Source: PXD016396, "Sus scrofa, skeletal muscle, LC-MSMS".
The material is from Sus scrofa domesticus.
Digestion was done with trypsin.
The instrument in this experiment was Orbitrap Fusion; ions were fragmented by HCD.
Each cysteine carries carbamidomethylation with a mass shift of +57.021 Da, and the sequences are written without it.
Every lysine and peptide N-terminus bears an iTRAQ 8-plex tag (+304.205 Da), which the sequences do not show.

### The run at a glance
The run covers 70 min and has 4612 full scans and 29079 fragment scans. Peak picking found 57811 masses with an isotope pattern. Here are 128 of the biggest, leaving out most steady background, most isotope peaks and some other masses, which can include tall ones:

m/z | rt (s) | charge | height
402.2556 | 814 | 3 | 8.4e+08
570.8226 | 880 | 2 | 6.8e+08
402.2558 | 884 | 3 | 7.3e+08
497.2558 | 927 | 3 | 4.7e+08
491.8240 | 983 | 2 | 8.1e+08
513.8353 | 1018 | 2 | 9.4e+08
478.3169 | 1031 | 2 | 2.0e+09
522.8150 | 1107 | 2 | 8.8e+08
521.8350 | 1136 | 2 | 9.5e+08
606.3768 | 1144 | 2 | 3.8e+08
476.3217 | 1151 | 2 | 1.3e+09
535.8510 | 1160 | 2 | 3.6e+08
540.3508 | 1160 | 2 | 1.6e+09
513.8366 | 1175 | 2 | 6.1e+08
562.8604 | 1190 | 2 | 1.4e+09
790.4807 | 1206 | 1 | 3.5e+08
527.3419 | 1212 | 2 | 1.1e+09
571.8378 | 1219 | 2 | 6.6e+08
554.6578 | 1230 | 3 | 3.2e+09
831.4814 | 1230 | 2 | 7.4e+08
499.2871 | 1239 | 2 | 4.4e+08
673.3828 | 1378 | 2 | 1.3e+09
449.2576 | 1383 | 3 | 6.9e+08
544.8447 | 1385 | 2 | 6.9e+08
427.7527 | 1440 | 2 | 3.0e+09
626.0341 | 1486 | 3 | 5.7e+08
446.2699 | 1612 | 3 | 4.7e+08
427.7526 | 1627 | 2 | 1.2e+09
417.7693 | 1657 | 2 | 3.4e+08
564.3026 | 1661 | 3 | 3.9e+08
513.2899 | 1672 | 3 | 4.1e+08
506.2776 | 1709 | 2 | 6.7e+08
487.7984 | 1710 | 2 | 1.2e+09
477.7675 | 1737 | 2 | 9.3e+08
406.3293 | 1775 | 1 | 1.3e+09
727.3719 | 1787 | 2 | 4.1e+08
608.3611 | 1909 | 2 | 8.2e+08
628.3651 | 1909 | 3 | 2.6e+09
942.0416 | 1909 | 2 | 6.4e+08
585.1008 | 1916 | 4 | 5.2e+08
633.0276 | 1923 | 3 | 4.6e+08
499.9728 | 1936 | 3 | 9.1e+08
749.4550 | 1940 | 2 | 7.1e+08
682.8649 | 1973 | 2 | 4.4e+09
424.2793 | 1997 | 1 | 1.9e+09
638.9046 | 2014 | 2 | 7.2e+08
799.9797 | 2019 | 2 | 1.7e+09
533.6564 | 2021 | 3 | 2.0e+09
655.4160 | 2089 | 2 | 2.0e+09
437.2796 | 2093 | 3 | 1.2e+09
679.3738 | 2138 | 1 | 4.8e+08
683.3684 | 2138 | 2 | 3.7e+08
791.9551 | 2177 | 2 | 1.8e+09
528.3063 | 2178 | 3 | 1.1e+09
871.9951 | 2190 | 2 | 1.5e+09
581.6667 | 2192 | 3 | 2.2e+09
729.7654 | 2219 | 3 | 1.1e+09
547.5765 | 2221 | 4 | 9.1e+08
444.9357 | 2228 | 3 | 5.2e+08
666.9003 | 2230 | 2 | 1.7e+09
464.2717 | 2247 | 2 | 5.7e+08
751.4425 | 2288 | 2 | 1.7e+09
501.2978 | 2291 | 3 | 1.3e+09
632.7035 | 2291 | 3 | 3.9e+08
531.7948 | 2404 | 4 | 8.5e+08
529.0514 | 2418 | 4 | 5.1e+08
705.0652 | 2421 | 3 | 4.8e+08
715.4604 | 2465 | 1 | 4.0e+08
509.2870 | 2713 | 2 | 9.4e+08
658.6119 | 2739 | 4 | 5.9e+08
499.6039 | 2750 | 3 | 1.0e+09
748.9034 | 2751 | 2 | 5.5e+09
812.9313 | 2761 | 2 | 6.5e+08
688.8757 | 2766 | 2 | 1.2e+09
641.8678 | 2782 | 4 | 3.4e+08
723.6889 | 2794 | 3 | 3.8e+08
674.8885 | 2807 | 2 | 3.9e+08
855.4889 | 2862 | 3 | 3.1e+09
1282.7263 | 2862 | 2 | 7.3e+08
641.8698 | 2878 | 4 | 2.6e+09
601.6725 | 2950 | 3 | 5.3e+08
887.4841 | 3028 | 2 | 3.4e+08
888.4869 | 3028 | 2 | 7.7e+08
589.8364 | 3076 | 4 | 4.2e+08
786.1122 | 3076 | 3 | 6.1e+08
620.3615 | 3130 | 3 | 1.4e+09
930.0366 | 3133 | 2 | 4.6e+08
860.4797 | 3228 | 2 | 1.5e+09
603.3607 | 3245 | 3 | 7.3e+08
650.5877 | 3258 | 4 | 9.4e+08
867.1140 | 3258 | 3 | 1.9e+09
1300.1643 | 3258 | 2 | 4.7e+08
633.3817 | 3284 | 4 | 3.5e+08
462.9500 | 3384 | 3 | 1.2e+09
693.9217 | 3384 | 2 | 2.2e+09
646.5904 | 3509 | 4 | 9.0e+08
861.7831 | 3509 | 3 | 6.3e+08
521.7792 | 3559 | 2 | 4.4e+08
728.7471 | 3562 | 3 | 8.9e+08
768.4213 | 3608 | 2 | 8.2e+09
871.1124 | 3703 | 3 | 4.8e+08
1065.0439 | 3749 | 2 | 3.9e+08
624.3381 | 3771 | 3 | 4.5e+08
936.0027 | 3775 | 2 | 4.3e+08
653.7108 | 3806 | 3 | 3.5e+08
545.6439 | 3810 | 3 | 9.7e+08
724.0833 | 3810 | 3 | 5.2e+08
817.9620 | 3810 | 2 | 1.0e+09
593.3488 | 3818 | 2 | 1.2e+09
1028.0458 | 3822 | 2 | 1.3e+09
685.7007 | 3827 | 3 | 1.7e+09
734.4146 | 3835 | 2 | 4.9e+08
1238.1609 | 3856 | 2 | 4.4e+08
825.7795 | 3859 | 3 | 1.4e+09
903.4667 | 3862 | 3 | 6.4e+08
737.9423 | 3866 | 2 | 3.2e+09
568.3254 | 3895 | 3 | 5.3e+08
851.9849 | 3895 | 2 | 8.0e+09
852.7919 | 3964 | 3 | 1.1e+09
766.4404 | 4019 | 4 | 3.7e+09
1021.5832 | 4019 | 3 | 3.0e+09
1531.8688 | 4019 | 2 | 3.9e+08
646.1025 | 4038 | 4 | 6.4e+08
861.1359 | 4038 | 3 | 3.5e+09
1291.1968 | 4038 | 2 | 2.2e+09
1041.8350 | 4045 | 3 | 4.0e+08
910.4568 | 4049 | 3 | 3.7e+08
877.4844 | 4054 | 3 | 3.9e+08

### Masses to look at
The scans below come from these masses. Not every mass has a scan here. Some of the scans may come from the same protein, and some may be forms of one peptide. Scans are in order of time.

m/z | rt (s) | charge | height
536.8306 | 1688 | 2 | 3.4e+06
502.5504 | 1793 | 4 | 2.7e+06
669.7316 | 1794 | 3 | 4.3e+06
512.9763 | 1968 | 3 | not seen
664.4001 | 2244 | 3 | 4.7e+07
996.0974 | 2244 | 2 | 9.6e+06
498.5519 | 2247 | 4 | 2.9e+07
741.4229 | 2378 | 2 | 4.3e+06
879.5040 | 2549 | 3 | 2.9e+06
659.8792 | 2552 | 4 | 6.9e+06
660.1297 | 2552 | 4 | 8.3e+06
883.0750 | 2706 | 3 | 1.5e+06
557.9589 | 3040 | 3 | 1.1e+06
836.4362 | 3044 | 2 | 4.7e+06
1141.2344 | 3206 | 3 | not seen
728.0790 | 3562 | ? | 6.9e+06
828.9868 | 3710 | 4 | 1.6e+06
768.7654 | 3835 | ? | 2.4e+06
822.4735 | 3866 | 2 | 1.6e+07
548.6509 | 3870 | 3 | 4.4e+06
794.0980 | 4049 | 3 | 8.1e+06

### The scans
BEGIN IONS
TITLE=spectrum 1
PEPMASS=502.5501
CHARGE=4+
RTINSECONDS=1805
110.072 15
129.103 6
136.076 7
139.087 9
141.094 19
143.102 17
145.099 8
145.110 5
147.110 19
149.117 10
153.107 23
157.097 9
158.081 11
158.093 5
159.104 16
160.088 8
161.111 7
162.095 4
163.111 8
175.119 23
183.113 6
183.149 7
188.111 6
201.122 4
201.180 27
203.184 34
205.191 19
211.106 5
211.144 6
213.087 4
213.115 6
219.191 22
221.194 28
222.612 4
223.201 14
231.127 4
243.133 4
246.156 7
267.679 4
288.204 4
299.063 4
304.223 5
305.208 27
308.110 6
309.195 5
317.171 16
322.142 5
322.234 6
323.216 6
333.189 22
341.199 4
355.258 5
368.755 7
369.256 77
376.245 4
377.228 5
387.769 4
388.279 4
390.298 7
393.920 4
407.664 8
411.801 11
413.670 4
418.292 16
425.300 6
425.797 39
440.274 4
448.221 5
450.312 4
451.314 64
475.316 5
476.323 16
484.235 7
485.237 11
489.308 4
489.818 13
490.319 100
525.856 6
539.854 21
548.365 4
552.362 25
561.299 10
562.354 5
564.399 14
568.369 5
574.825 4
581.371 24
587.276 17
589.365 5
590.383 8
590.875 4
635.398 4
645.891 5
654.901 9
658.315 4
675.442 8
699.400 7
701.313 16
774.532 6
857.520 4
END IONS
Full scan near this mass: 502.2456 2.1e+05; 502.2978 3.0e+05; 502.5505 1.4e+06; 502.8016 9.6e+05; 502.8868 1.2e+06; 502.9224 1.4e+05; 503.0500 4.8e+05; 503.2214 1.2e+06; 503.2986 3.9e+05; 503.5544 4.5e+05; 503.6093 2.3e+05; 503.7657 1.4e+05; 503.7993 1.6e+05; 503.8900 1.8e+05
What each peak is:
m/z 451.314: y1
m/z 552.362: y2
m/z 699.400: y3
m/z 369.256: b1^2
m/z 425.797: b2^2
m/z 490.319: b3^2
m/z 539.854: b4^2
m/z 590.383: b5^2
m/z 654.901: b6^2
m/z 267.679: y2-H2O^2
m/z 635.398: y3-CH4SO
m/z 341.199: y3-H2O^2
m/z 581.371: b5-H2O^2
m/z 645.891: b6-H2O^2
Candidates, best first:
* KLEVTEM[Oxidation]TK (prob. 99%)
Protein: Titin (A0A480SN35)

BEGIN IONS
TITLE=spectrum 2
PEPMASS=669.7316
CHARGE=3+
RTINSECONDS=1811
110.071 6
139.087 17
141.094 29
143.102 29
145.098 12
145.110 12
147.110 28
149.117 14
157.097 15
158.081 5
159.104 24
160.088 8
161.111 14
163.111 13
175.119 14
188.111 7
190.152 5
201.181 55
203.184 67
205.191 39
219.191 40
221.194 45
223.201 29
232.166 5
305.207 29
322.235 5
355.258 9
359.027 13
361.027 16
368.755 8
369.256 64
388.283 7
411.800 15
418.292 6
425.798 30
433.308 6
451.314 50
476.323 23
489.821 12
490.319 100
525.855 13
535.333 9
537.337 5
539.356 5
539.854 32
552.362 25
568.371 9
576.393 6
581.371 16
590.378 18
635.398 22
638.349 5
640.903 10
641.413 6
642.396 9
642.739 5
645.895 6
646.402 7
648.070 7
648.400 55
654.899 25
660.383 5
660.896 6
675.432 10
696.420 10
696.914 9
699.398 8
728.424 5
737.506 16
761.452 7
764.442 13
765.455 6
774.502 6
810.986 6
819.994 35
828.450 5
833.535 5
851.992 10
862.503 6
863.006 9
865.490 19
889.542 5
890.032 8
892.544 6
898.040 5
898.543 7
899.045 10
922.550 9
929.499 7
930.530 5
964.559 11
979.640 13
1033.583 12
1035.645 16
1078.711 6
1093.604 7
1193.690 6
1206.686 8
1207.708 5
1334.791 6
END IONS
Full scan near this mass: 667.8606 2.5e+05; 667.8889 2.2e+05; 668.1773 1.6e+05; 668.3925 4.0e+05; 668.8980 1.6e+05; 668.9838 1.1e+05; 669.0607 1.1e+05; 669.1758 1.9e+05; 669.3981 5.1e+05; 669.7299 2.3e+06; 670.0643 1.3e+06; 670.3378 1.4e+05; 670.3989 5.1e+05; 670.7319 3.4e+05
Same neutral mass as scan 1, in a different charge state and at about the same time. Shared peaks include scan 1's b2^2, b3^2, b4^2, b5^2, b6^2, y1, y2 and y3.
What each peak is:
m/z 451.314: y1
m/z 552.362: y2
m/z 699.398: y3
m/z 828.450: y4
m/z 929.499: y5
m/z 737.506: b1
m/z 369.256: b1^2
m/z 425.798: b2^2
m/z 979.640: b3
m/z 490.319: b3^2
m/z 1078.711: b4
m/z 539.854: b4^2
m/z 590.378: b5^2
m/z 654.899: b6^2
m/z 728.424: b7^2
m/z 433.308: y1-H2O
m/z 535.333: y2-NH3
m/z 635.398: y3-CH4SO
m/z 764.442: y4-CH4SO
m/z 865.490: y5-CH4SO
m/z 964.559: y6-CH4SO
m/z 1093.604: y7-CH4SO
m/z 1206.686: y8-CH4SO
m/z 581.371: b5-H2O^2
m/z 645.895: b6-H2O^2
m/z 646.402: b6-NH3^2
m/z 648.400: p-CH4SO^3
Candidates, best first:
* KLEVTEM[Oxidation]TK (prob. 99%)
Protein: Titin (A0A480SN35)

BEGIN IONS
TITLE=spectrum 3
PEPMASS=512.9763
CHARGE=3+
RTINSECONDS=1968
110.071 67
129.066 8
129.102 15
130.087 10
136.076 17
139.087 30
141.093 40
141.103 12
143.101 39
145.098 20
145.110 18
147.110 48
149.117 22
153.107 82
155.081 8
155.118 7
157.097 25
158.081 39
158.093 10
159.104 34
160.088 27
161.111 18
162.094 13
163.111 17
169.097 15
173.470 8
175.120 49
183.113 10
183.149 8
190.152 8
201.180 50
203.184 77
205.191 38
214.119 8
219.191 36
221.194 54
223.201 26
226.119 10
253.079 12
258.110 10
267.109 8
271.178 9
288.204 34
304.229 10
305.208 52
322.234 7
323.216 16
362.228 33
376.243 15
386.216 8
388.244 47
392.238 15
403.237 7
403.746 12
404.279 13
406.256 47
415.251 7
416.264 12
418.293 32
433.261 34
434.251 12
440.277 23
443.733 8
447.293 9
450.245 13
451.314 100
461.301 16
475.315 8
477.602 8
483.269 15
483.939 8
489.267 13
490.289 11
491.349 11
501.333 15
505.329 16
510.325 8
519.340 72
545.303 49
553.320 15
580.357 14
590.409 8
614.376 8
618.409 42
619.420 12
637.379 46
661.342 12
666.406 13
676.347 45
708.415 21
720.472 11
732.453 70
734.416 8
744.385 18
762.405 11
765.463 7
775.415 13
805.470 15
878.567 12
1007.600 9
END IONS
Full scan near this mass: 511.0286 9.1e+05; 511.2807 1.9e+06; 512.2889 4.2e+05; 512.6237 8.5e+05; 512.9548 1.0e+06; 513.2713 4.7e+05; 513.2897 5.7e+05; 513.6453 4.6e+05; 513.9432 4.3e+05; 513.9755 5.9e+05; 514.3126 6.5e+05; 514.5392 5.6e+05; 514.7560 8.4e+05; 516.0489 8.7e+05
What each peak is:
m/z 451.314: y1
m/z 580.357: y2
m/z 637.379: y3
m/z 708.415: y4
m/z 805.470: y5
m/z 403.237: y5^2
m/z 406.256: b1
m/z 519.340: b2
m/z 618.409: b3
m/z 732.453: b4
m/z 501.333: b2-H2O
m/z 491.349: a2
m/z 590.409: a3
m/z 226.119: int PAG
Candidates, best first:
* TLVNPAGEK (prob. 99%)
Protein: Titin (A0A480SN35)

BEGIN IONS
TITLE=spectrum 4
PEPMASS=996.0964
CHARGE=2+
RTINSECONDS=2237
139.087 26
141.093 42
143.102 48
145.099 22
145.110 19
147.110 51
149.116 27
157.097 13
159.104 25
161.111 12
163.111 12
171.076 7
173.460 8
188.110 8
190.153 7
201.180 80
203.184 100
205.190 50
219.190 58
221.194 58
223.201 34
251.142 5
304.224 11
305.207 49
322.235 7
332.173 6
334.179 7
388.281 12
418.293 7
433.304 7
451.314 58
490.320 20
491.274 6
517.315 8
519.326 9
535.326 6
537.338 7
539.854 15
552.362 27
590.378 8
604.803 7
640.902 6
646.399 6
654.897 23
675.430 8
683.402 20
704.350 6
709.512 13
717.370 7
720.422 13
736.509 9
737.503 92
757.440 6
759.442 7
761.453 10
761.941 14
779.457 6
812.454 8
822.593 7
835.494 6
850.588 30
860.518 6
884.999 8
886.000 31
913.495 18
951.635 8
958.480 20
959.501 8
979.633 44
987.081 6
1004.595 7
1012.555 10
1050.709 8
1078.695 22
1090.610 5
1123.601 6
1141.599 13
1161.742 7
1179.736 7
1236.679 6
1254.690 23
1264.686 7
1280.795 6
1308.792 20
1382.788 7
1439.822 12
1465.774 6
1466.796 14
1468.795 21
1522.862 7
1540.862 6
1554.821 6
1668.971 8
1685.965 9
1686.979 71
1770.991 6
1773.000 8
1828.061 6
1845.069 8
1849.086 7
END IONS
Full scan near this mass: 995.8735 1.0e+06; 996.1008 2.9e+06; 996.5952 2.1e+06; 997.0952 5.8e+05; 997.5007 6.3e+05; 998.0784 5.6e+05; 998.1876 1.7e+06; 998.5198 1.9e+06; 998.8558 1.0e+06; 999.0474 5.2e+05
Against scan 1, the neutral mass is about 15.99 Da lighter. Shared peaks include that scan's b4^2, b5^2, b6^2, y1 and y2. Shifted by that mass: scan 1's y3 to 683.402.
What each peak is:
m/z 451.314: y1
m/z 552.362: y2
m/z 683.402: y3
m/z 812.454: y4
m/z 913.495: y5
m/z 1012.555: y6
m/z 1141.599: y7
m/z 1254.690: y8
m/z 737.503: b1
m/z 850.588: b2
m/z 979.633: b3
m/z 1078.695: b4
m/z 539.854: b4^2
m/z 1179.736: b5
m/z 590.378: b5^2
m/z 1308.792: b6
m/z 654.897: b6^2
m/z 1439.822: b7
m/z 720.422: b7^2
m/z 1540.862: b8
m/z 433.304: y1-H2O
m/z 535.326: y2-NH3
m/z 1123.601: y7-H2O
m/z 1236.679: y8-H2O
m/z 1161.742: b5-H2O
m/z 1522.862: b8-H2O
m/z 761.941: b8-H2O^2
m/z 709.512: a1
m/z 822.593: a2
m/z 951.635: a3
m/z 1050.709: a4
m/z 1280.795: a6
m/z 987.081: p-H2O^2
Candidates, best first:
* KLEVTEMTK (prob. 99%)
Protein: Titin (A0A480SN35)

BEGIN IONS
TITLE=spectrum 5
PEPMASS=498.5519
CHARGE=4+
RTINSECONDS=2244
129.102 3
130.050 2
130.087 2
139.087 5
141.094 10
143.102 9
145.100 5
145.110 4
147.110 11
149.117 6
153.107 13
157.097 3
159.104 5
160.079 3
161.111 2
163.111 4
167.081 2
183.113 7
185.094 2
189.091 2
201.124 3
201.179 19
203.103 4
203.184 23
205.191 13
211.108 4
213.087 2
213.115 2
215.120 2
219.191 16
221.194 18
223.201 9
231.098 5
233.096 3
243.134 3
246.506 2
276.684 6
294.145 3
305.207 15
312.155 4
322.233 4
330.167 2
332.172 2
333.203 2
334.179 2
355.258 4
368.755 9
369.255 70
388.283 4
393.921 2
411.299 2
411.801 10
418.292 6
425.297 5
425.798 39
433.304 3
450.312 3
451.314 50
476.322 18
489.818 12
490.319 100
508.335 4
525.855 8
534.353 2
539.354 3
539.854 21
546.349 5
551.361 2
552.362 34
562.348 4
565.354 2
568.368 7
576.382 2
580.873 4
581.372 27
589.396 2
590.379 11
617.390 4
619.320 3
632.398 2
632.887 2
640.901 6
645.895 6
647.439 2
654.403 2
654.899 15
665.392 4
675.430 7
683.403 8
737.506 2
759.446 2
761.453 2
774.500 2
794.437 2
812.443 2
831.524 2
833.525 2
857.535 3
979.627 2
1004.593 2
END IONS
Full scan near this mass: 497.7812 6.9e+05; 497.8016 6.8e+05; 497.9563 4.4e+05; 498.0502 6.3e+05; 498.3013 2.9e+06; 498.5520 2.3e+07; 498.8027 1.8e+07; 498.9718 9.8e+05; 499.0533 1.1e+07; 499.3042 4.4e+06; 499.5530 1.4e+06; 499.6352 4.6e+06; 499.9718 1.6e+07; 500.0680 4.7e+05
Same neutral mass as scan 4, at another charge and at about the same time. Shared peaks include scan 4's b3, b4^2, b5^2, b6^2, y1, y2, y3 and y4.
What each peak is:
m/z 451.314: y1
m/z 552.362: y2
m/z 276.684: y2^2
m/z 683.403: y3
m/z 812.443: y4
m/z 737.506: b1
m/z 369.255: b1^2
m/z 425.798: b2^2
m/z 979.627: b3
m/z 490.319: b3^2
m/z 539.854: b4^2
m/z 590.379: b5^2
m/z 654.899: b6^2
m/z 433.304: y1-H2O
m/z 534.353: y2-H2O
m/z 665.392: y3-H2O
m/z 333.203: y3-H2O^2
m/z 794.437: y4-H2O
m/z 581.372: b5-H2O^2
m/z 645.895: b6-H2O^2
m/z 183.113: int VT-H2O
m/z 201.124: int VT
m/z 203.103: int TE-CO
m/z 213.087: int TE-H2O
m/z 231.098: int TE
m/z 233.096: int MT
m/z 243.134: int LE
Candidates, best first:
* KLEVTEMTK (prob. 99%)
Protein: Titin (A0A480SN35)

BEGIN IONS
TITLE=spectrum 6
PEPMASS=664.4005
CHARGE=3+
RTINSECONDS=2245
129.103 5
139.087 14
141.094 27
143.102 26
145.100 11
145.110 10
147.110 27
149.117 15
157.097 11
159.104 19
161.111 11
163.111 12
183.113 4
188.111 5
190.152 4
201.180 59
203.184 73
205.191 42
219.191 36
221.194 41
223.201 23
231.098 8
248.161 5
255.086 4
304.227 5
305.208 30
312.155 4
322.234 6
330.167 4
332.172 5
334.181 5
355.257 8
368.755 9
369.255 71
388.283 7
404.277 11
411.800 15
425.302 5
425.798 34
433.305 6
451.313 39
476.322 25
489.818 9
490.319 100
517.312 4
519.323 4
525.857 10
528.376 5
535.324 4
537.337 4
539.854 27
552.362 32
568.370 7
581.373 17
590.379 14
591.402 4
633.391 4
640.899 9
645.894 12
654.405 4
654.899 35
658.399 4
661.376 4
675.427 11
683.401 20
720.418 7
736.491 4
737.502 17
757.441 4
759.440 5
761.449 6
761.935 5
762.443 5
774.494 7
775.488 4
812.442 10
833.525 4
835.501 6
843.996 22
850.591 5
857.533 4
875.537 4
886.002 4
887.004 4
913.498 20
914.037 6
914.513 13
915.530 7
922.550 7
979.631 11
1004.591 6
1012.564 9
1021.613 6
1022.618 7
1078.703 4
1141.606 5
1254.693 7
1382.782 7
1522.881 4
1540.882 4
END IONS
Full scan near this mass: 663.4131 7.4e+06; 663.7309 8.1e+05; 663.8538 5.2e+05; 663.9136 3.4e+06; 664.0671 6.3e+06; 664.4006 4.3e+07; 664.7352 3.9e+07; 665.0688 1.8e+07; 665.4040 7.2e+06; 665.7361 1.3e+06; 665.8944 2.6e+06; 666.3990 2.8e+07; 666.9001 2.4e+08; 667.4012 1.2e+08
The same neutral mass as scan 5, at another charge and at about the same time. The peaks in common include that scan's b3^2, b4^2, b5^2, b6^2, y1, y2, y3 and y4.
What each peak is:
m/z 451.313: y1
m/z 552.362: y2
m/z 683.401: y3
m/z 812.442: y4
m/z 913.498: y5
m/z 1012.564: y6
m/z 1141.606: y7
m/z 1254.693: y8
m/z 737.502: b1
m/z 369.255: b1^2
m/z 850.591: b2
m/z 425.798: b2^2
m/z 979.631: b3
m/z 490.319: b3^2
m/z 1078.703: b4
m/z 539.854: b4^2
m/z 590.379: b5^2
m/z 654.899: b6^2
m/z 720.418: b7^2
m/z 1540.882: b8
m/z 433.305: y1-H2O
m/z 581.373: b5-H2O^2
m/z 645.894: b6-H2O^2
m/z 1522.881: b8-H2O
m/z 761.935: b8-H2O^2
m/z 658.399: p-H2O^3
m/z 312.155: int EVT-H2O
m/z 330.167: int EVT
m/z 762.443: b8-H2O^2 iso1
Candidates, best first:
* KLEVTEMTK (prob. 99%)
Protein: Titin (A0A480SN35)

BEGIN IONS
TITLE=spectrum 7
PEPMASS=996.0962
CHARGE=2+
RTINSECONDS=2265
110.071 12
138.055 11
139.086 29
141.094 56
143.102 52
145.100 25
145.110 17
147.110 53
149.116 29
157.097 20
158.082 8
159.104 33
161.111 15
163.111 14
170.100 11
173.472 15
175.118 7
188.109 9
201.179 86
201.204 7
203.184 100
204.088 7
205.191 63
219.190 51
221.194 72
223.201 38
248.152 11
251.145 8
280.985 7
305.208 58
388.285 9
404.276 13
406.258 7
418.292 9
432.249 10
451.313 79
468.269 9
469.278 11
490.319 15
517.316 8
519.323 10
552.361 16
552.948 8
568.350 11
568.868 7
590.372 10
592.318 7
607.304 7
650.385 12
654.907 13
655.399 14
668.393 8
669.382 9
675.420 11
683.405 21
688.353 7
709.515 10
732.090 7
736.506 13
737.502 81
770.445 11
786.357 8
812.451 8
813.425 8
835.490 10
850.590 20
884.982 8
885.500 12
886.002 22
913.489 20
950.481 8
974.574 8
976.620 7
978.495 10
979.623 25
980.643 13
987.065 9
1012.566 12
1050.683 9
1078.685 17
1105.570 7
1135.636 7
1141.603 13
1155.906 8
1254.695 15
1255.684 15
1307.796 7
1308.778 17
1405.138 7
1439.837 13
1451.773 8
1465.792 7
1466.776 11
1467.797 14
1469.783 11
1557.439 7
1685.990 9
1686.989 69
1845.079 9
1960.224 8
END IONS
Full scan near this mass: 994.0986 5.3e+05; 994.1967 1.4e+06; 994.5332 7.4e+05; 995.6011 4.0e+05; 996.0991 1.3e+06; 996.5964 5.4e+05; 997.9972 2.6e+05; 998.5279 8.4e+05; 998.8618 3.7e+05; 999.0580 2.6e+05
The same precursor as scan 4 and at about the same time. Shared peaks include scan 4's y1, y2, y3, y4, y5, y6, y7 and y8.
What each peak is:
m/z 451.313: y1
m/z 552.361: y2
m/z 683.405: y3
m/z 812.451: y4
m/z 913.489: y5
m/z 1012.566: y6
m/z 1141.603: y7
m/z 1254.695: y8
m/z 737.502: b1
m/z 850.590: b2
m/z 979.623: b3
m/z 1078.685: b4
m/z 590.372: b5^2
m/z 1308.778: b6
m/z 654.907: b6^2
m/z 1439.837: b7
m/z 709.515: a1
m/z 305.208: cleaved tag
Candidates, best first:
* KLEVTEMTK (prob. 99%)
Protein: Titin (A0A480SN35)

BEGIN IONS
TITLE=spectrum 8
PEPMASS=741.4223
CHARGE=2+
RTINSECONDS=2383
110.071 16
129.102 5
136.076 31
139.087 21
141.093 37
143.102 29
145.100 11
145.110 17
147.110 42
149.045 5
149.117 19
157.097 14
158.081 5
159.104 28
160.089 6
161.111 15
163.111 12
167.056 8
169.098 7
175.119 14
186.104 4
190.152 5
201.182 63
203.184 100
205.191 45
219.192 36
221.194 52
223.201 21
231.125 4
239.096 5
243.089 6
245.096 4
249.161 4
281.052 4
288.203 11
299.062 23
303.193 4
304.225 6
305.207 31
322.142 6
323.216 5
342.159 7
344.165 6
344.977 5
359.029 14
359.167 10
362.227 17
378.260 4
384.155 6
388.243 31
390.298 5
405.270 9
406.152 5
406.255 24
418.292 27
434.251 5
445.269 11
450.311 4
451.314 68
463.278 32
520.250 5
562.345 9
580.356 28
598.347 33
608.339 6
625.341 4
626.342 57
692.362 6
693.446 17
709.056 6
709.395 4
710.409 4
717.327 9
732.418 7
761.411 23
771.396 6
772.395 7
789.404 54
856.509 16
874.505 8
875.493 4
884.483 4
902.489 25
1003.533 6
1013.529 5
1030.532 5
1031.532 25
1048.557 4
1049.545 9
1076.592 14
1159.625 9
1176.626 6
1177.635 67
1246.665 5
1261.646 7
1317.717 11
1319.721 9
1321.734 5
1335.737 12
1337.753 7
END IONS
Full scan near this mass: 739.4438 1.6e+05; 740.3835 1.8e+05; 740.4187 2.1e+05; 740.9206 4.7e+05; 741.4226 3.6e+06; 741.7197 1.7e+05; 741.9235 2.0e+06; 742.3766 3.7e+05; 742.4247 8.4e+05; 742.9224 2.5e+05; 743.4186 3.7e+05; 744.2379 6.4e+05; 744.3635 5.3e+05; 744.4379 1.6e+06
What each peak is:
m/z 451.314: y1
m/z 580.356: y2
m/z 693.446: y3
m/z 856.509: y4
m/z 1076.592: y6
m/z 406.255: b1
m/z 463.278: b2
m/z 626.342: b3
m/z 789.404: b4
m/z 902.489: b5
m/z 1031.532: b6
m/z 562.345: y2-H2O
m/z 445.269: b2-H2O
m/z 608.339: b3-H2O
m/z 771.396: b4-H2O
m/z 884.483: b5-H2O
m/z 1013.529: b6-H2O
m/z 378.260: a1
m/z 598.347: a3
m/z 761.411: a4
m/z 1003.533: a6
m/z 732.418: p-H2O^2
m/z 384.155: int GYY
m/z 136.076: imm(Y)
Candidates, best first:
* TGYYLEK (prob. 99%)
Protein: Titin (A0A480SN35)

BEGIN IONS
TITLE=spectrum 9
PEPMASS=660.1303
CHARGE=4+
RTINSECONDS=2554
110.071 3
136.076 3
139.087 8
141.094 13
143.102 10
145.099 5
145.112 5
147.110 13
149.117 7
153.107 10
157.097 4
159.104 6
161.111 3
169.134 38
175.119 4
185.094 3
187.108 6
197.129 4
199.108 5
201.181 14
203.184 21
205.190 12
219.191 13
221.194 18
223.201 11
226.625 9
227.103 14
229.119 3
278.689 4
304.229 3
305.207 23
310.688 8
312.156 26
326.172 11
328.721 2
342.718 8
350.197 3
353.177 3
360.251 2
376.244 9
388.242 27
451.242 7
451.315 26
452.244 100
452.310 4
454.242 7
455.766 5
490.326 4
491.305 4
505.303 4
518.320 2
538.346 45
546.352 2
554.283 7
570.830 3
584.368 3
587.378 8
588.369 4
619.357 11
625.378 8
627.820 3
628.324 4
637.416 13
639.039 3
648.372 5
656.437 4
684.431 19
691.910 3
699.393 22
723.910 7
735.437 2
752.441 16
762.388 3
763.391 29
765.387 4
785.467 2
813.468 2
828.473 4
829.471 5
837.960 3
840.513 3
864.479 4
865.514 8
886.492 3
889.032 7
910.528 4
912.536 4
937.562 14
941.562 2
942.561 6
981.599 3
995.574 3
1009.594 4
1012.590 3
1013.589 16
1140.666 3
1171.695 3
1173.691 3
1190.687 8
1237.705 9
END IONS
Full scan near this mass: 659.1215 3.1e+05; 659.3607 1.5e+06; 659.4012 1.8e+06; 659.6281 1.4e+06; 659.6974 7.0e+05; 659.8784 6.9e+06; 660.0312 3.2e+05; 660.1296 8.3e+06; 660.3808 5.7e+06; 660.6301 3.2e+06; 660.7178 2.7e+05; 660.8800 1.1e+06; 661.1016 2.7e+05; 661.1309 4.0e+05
What each peak is:
m/z 451.315: y1
m/z 538.346: y2
m/z 637.416: y3
m/z 752.441: y4
m/z 1190.687: y8
m/z 840.513: y10^2
m/z 889.032: y11^2
m/z 937.562: y12^2
m/z 625.378: y12^3
m/z 452.244: b1
m/z 648.372: b3
m/z 763.391: b4
m/z 723.910: b8^2
m/z 886.492: b11^2
m/z 584.368: b3-CH4SO
m/z 699.393: b4-CH4SO
m/z 312.156: int PVD
m/z 326.172: int PEV
m/z 554.283: int PEVID
m/z 587.378: int PGK
m/z 684.431: int PPGK
m/z 813.468: int PGKPE
m/z 910.528: int PPGKPE
m/z 912.536: int PGKPEV
Candidates, best first:
* M[Oxidation]PVDPPGKPEVIDVSK picked at isotope +1 (prob. 99%)
Protein: Titin (A0A480SN35)

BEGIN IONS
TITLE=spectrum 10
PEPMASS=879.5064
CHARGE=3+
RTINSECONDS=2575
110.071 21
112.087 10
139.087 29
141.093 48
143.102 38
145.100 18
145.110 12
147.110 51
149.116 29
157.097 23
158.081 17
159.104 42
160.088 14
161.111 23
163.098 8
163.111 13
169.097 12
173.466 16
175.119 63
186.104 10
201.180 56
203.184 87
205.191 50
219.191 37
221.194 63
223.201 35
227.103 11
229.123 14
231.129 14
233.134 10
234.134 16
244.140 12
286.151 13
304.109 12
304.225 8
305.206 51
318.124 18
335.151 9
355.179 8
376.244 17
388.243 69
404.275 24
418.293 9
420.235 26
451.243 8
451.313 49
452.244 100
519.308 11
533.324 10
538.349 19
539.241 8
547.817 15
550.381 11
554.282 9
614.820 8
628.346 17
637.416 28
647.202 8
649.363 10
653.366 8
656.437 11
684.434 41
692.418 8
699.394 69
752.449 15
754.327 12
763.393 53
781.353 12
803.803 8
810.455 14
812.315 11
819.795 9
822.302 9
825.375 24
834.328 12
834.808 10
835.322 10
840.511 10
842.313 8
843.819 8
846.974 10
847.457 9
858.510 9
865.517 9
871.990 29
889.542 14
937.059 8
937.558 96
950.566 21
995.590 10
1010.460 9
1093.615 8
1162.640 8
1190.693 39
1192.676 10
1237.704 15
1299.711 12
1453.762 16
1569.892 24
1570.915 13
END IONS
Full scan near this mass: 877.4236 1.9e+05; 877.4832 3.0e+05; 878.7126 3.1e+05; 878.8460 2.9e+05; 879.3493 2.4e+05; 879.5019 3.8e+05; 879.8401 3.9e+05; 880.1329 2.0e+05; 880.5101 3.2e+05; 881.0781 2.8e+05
What each peak is:
m/z 451.313: y1
m/z 538.349: y2
m/z 637.416: y3
m/z 752.449: y4
m/z 865.517: y5
m/z 1190.693: y8
m/z 840.511: y10^2
m/z 937.558: y12^2
m/z 452.244: b1
m/z 763.393: b4
m/z 1093.615: b15^2
m/z 699.394: b4-CH4SO
Candidates, best first:
* M[Oxidation]PVDPPGKPEVIDVSK (prob. 99%)
Protein: Titin (A0A480SN35)

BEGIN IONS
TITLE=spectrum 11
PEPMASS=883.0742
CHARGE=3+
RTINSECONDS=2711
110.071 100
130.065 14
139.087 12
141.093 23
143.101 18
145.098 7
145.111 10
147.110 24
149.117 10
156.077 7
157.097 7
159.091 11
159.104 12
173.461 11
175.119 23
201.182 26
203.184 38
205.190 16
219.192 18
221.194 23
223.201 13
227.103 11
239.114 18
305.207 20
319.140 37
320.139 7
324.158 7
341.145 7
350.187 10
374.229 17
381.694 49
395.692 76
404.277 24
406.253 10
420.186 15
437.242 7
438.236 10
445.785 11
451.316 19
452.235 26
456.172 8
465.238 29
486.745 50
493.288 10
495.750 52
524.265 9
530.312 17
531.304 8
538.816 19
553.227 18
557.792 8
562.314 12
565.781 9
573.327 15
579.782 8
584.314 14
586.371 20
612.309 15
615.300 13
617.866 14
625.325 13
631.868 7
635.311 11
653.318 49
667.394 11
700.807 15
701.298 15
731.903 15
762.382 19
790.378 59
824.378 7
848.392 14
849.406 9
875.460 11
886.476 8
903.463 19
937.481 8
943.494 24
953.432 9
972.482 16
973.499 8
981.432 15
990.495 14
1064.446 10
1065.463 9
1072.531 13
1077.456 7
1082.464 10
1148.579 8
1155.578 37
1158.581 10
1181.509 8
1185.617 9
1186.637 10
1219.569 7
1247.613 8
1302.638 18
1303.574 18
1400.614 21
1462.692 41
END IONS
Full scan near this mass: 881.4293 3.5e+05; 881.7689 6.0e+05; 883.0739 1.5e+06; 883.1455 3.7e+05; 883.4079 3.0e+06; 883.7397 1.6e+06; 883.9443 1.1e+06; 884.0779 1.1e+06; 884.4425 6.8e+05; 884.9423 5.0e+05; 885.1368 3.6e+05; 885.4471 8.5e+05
What each peak is:
m/z 319.140: y2
m/z 420.186: y3
m/z 324.158: y5^2
m/z 848.392: y8
m/z 1077.456: y10
m/z 1400.614: y13
m/z 700.807: y13^2
m/z 406.253: b1
m/z 493.288: b2
m/z 653.318: b3
m/z 790.378: b4
m/z 395.692: b4^2
m/z 903.463: b5
m/z 452.235: b5^2
m/z 990.495: b6
m/z 495.750: b6^2
m/z 1247.613: b8
m/z 635.311: b3-H2O
m/z 972.482: b6-H2O
m/z 486.745: b6-H2O^2
m/z 579.782: b7-H2O^2
m/z 615.300: b8-H2O^2
m/z 625.325: a3
m/z 762.382: a4
m/z 341.145: int PEN
m/z 456.172: int PEND
m/z 553.227: int PPEND
m/z 110.071: imm(H)
m/z 159.091: imm(W)
Candidates, best first:
* TSCHISWAPPENDGGSQVTHY (prob. 99%)
Protein: Titin (A0A480SN35)

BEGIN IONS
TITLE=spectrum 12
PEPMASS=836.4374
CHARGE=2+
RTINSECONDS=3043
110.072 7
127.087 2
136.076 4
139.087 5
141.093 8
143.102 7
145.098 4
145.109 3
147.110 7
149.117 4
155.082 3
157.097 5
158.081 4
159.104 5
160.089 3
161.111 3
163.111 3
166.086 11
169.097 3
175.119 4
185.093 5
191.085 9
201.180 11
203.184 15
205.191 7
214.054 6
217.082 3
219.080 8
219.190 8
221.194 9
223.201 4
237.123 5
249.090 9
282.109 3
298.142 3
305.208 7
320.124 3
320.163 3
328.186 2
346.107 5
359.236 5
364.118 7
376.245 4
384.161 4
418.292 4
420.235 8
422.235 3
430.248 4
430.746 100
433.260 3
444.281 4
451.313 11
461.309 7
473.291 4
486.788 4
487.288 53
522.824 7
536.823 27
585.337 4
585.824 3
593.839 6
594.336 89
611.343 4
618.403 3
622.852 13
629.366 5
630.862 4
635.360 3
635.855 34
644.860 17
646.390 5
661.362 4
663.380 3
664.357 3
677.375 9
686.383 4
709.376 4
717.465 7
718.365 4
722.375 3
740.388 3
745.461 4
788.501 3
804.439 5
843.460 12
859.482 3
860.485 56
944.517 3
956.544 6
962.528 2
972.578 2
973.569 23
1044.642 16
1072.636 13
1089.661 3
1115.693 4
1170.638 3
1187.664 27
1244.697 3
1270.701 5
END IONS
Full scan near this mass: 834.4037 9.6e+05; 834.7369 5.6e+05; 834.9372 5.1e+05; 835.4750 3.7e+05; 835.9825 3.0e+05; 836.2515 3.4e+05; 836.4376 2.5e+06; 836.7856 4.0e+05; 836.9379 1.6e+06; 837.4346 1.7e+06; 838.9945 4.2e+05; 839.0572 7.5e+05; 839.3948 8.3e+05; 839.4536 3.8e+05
What each peak is:
m/z 166.086: y1
m/z 237.123: y2
m/z 384.161: y3
m/z 461.309: b1
m/z 646.390: b3
m/z 745.461: b4
m/z 860.485: b5
m/z 973.569: b6
m/z 487.288: b6^2
m/z 1072.636: b7
m/z 536.823: b7^2
m/z 1187.664: b8
m/z 594.336: b8^2
m/z 644.860: b9^2
m/z 629.366: b3-NH3
m/z 843.460: b5-NH3
m/z 956.544: b6-NH3
m/z 1170.638: b8-NH3
m/z 585.824: b8-NH3^2
m/z 1270.701: b9-H2O
m/z 635.855: b9-H2O^2
m/z 709.376: b10-H2O^2
m/z 717.465: a4
m/z 1044.642: a7
m/z 804.439: p-CH4SO^2
m/z 191.085: int M[Oxidation]A-CO
m/z 217.082: int DT
m/z 219.080: int M[Oxidation]A
m/z 249.090: int TM[Oxidation]
m/z 320.124: int TM[Oxidation]A
m/z 328.186: int VDL
m/z 346.107: int DTM[Oxidation]-H2O
m/z 364.118: int DTM[Oxidation]
Candidates, best first:
* RGQVDLVDTM[Oxidation]AF (prob. 99%)
Protein: Titin (A0A480SN35)

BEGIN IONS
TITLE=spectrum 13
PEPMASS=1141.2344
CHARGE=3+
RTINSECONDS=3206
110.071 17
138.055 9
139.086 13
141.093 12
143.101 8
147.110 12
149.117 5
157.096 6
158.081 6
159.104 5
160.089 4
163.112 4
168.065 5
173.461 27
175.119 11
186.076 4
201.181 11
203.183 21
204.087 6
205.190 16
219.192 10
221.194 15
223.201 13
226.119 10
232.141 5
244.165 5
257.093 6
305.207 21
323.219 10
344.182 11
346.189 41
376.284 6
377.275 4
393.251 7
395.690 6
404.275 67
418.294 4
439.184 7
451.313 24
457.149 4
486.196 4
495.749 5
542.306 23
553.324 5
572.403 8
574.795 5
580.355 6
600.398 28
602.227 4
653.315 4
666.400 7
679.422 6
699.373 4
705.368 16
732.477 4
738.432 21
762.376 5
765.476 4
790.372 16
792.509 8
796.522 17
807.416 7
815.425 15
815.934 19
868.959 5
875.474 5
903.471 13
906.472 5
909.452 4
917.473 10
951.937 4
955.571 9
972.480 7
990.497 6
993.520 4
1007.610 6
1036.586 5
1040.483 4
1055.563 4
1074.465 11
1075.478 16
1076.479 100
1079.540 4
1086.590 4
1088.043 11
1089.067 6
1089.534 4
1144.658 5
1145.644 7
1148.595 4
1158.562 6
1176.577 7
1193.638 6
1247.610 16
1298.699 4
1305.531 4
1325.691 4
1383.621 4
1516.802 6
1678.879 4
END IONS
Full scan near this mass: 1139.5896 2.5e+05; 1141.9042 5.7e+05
Against scan 11, the neutral mass is about 774.48 Da heavier. The peaks in common include scan 11's b3, b4, b4^2, b5, b6, b6^2 and b8. Shifted by that mass, divided by the ion's charge: scan 11's y13^2 to 1088.043 (y17^2 here).
What each peak is:
m/z 451.313: y1
m/z 580.355: y2
m/z 679.422: y3
m/z 792.509: y4
m/z 955.571: y5
m/z 868.959: y13^2
m/z 1088.043: y17^2
m/z 653.315: b3
m/z 790.372: b4
m/z 395.690: b4^2
m/z 903.471: b5
m/z 990.497: b6
m/z 495.749: b6^2
m/z 1176.577: b7
m/z 1247.610: b8
m/z 917.473: y14-H2O^2
m/z 1079.540: y17-NH3^2
m/z 972.480: b6-H2O
m/z 1158.562: b7-H2O
m/z 110.071: imm(H)
Candidates, best first:
* TSCHISWAPPEN[Deamidated]DGGSQVTHYIVEK (prob. 75%)
* TSCHISWAPPENDGGSQVTHYIVEK picked at isotope +1 (prob. 5%)
* TSCHISWAPPENDGGSQ[Deamidated]VTHYIVEK (prob. 5%)
Protein: Titin (A0A480SN35)

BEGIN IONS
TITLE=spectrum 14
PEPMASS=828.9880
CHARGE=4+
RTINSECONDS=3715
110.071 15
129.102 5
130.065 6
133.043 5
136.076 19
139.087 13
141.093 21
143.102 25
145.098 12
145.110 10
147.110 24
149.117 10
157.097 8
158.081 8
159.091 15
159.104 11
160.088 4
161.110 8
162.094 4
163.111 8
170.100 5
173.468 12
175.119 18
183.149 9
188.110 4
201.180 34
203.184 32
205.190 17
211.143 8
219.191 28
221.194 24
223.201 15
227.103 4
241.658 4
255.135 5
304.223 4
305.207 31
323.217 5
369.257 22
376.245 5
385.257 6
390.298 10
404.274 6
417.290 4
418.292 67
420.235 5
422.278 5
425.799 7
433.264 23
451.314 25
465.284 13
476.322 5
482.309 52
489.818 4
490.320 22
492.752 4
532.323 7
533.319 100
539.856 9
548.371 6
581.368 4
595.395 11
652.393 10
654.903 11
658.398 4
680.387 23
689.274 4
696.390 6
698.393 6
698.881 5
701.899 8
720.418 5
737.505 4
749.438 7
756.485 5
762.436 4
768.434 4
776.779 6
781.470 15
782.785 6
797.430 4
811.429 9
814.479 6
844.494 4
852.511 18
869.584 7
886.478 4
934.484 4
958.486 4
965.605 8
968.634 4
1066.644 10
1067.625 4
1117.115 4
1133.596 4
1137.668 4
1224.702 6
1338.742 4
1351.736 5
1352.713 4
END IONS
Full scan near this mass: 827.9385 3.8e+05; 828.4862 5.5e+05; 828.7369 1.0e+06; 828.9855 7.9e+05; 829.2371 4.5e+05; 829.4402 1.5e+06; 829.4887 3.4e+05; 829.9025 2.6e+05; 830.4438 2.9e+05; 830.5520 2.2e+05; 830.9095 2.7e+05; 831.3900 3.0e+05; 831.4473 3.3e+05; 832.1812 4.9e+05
What each peak is:
m/z 175.119: y1
m/z 385.257: y3
m/z 482.309: y4
m/z 241.658: y4^2
m/z 595.395: y5
m/z 781.470: y6
m/z 852.511: y7
m/z 965.605: y8
m/z 1066.644: y9
m/z 1137.668: y10
m/z 1224.702: y11
m/z 1338.742: y12
m/z 1117.115: y17^2
m/z 737.505: b1
m/z 369.257: b1^2
m/z 425.799: b2^2
m/z 490.320: b3^2
m/z 539.856: b4^2
m/z 654.903: b6^2
m/z 720.418: b7^2
m/z 658.398: b9^3
m/z 782.785: b13^3
m/z 465.284: y4-NH3
m/z 417.290: b2-NH3^2
m/z 581.368: b5-H2O^2
m/z 762.436: b8-NH3^2
m/z 159.091: imm(W)
Candidates, best first:
* KLEVTEMTKNSATLAWLPPLR picked at isotope +2 (prob. 99%)
Protein: Titin (A0A480SN35)

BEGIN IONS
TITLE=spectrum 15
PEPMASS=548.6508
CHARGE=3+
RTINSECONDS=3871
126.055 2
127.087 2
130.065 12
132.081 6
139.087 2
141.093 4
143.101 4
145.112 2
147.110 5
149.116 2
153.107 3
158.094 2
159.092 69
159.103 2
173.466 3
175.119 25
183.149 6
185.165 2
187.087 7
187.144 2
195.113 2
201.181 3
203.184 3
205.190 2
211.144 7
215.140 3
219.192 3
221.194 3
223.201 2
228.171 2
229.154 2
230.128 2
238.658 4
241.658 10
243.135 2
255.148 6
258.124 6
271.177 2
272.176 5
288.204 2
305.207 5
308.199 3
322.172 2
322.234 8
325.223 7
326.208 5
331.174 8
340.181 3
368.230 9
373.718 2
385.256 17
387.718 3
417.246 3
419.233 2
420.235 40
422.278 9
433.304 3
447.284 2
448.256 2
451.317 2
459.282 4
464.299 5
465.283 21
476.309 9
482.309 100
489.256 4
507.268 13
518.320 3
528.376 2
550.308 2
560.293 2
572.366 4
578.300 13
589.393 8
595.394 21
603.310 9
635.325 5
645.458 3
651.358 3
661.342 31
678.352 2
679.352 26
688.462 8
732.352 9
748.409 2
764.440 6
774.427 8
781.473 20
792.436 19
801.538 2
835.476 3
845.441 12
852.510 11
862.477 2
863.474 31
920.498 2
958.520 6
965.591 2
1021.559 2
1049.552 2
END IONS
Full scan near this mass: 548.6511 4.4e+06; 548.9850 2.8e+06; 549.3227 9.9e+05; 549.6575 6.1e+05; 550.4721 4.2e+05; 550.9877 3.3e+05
What each peak is:
m/z 175.119: y1
m/z 288.204: y2
m/z 385.256: y3
m/z 482.309: y4
m/z 241.658: y4^2
m/z 595.394: y5
m/z 781.473: y6
m/z 852.510: y7
m/z 965.591: y8
m/z 420.235: b1
m/z 507.268: b2
m/z 578.300: b3
m/z 679.352: b4
m/z 792.436: b5
m/z 863.474: b6
m/z 1049.552: b7
m/z 158.094: y1-NH3
m/z 271.177: y2-NH3
m/z 368.230: y3-NH3
m/z 464.299: y4-H2O
m/z 465.283: y4-NH3
m/z 764.440: y6-NH3
m/z 835.476: y7-NH3
m/z 489.256: b2-H2O
m/z 560.293: b3-H2O
m/z 661.342: b4-H2O
m/z 774.427: b5-H2O
m/z 550.308: a3
m/z 651.358: a4
m/z 1021.559: a7
m/z 183.149: int LP-CO
m/z 187.144: int TL-CO
m/z 195.113: int PP
m/z 211.144: int LP
m/z 215.140: int TL
m/z 230.128: int AW-CO
m/z 258.124: int AW
m/z 308.199: int LPP
m/z 159.092: imm(W)
Candidates, best first:
* N[Deamidated]SATLAWLPPLR (prob. 99%)
Protein: Titin (A0A480SN35)

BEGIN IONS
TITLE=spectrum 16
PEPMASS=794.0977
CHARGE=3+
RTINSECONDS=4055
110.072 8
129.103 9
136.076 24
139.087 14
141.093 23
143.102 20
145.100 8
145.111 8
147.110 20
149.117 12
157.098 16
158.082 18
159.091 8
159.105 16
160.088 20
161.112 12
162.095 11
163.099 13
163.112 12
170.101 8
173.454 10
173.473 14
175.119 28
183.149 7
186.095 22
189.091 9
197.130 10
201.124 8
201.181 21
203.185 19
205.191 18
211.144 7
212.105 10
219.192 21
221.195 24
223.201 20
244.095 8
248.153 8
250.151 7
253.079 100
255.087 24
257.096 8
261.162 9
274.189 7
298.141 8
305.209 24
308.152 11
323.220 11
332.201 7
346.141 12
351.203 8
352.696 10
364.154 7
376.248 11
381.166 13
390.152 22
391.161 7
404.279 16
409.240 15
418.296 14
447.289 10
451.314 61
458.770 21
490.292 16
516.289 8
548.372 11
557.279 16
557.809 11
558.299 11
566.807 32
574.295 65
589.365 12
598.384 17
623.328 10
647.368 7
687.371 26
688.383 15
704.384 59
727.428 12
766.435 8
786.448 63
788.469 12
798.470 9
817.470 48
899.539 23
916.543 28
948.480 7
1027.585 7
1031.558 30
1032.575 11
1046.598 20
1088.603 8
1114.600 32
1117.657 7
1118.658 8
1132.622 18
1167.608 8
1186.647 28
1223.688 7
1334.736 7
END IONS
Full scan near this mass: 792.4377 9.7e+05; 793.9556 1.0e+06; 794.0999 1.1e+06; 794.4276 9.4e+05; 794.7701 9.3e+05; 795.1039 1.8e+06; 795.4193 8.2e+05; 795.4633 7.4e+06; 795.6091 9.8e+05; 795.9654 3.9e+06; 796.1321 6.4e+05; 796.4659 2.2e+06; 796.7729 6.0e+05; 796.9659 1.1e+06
What each peak is:
m/z 175.119: y1
m/z 574.295: y5
m/z 687.371: y6
m/z 786.448: y7
m/z 899.539: y8
m/z 1046.598: y9
m/z 1117.657: y10
m/z 490.292: b2
m/z 589.365: b3
m/z 704.384: b4
m/z 817.470: b5
m/z 916.543: b6
m/z 1031.558: b7
m/z 1132.622: b8
m/z 1114.600: b8-H2O
m/z 1118.658: y10 iso1
Candidates, best first:
* GQVDLVDTMAFLVIPNSTR (prob. 99%)
Protein: Titin (A0A480SN35)

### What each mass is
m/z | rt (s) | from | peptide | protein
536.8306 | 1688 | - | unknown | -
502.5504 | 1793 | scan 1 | KLEVTEM[Oxidation]TK | Titin (A0A480SN35)
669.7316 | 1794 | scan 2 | KLEVTEM[Oxidation]TK | Titin (A0A480SN35)
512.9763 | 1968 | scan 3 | TLVNPAGEK | Titin (A0A480SN35)
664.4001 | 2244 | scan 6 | KLEVTEMTK | Titin (A0A480SN35)
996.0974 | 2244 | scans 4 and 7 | KLEVTEMTK | Titin (A0A480SN35)
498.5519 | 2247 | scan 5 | KLEVTEMTK | Titin (A0A480SN35)
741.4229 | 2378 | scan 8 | TGYYLEK | Titin (A0A480SN35)
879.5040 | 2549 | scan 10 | M[Oxidation]PVDPPGKPEVIDVSK | Titin (A0A480SN35)
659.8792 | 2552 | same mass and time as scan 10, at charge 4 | M[Oxidation]PVDPPGKPEVIDVSK | Titin (A0A480SN35)
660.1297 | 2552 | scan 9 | M[Oxidation]PVDPPGKPEVIDVSK picked at isotope +1 | Titin (A0A480SN35)
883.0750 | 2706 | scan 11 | TSCHISWAPPENDGGSQVTHY | Titin (A0A480SN35)
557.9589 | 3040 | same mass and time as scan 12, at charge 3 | RGQVDLVDTM[Oxidation]AF | Titin (A0A480SN35)
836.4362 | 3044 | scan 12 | RGQVDLVDTM[Oxidation]AF | Titin (A0A480SN35)
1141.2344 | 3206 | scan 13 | TSCHISWAPPEN[Deamidated]DGGSQVTHYIVEK (uncertain) | Titin (A0A480SN35)
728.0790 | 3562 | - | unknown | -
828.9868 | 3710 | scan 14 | KLEVTEMTKNSATLAWLPPLR picked at isotope +2 | Titin (A0A480SN35)
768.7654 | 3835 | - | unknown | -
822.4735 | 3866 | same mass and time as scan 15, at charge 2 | N[Deamidated]SATLAWLPPLR | Titin (A0A480SN35)
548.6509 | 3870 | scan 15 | N[Deamidated]SATLAWLPPLR | Titin (A0A480SN35)
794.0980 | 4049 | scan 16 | GQVDLVDTMAFLVIPNSTR | Titin (A0A480SN35)

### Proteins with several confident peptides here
- Scans 1, 2, 3, 4, 5, 6, 7, 8, 9, 10, 11, 12, 13, 14, 15 and 16: 10 peptides of Titin (A0A480SN35). These scans cover residues 13203-13209, 13426-13445, 13454-13462, 13488-13512, 13579-13599 and 13963-13978 of its 28113 residues.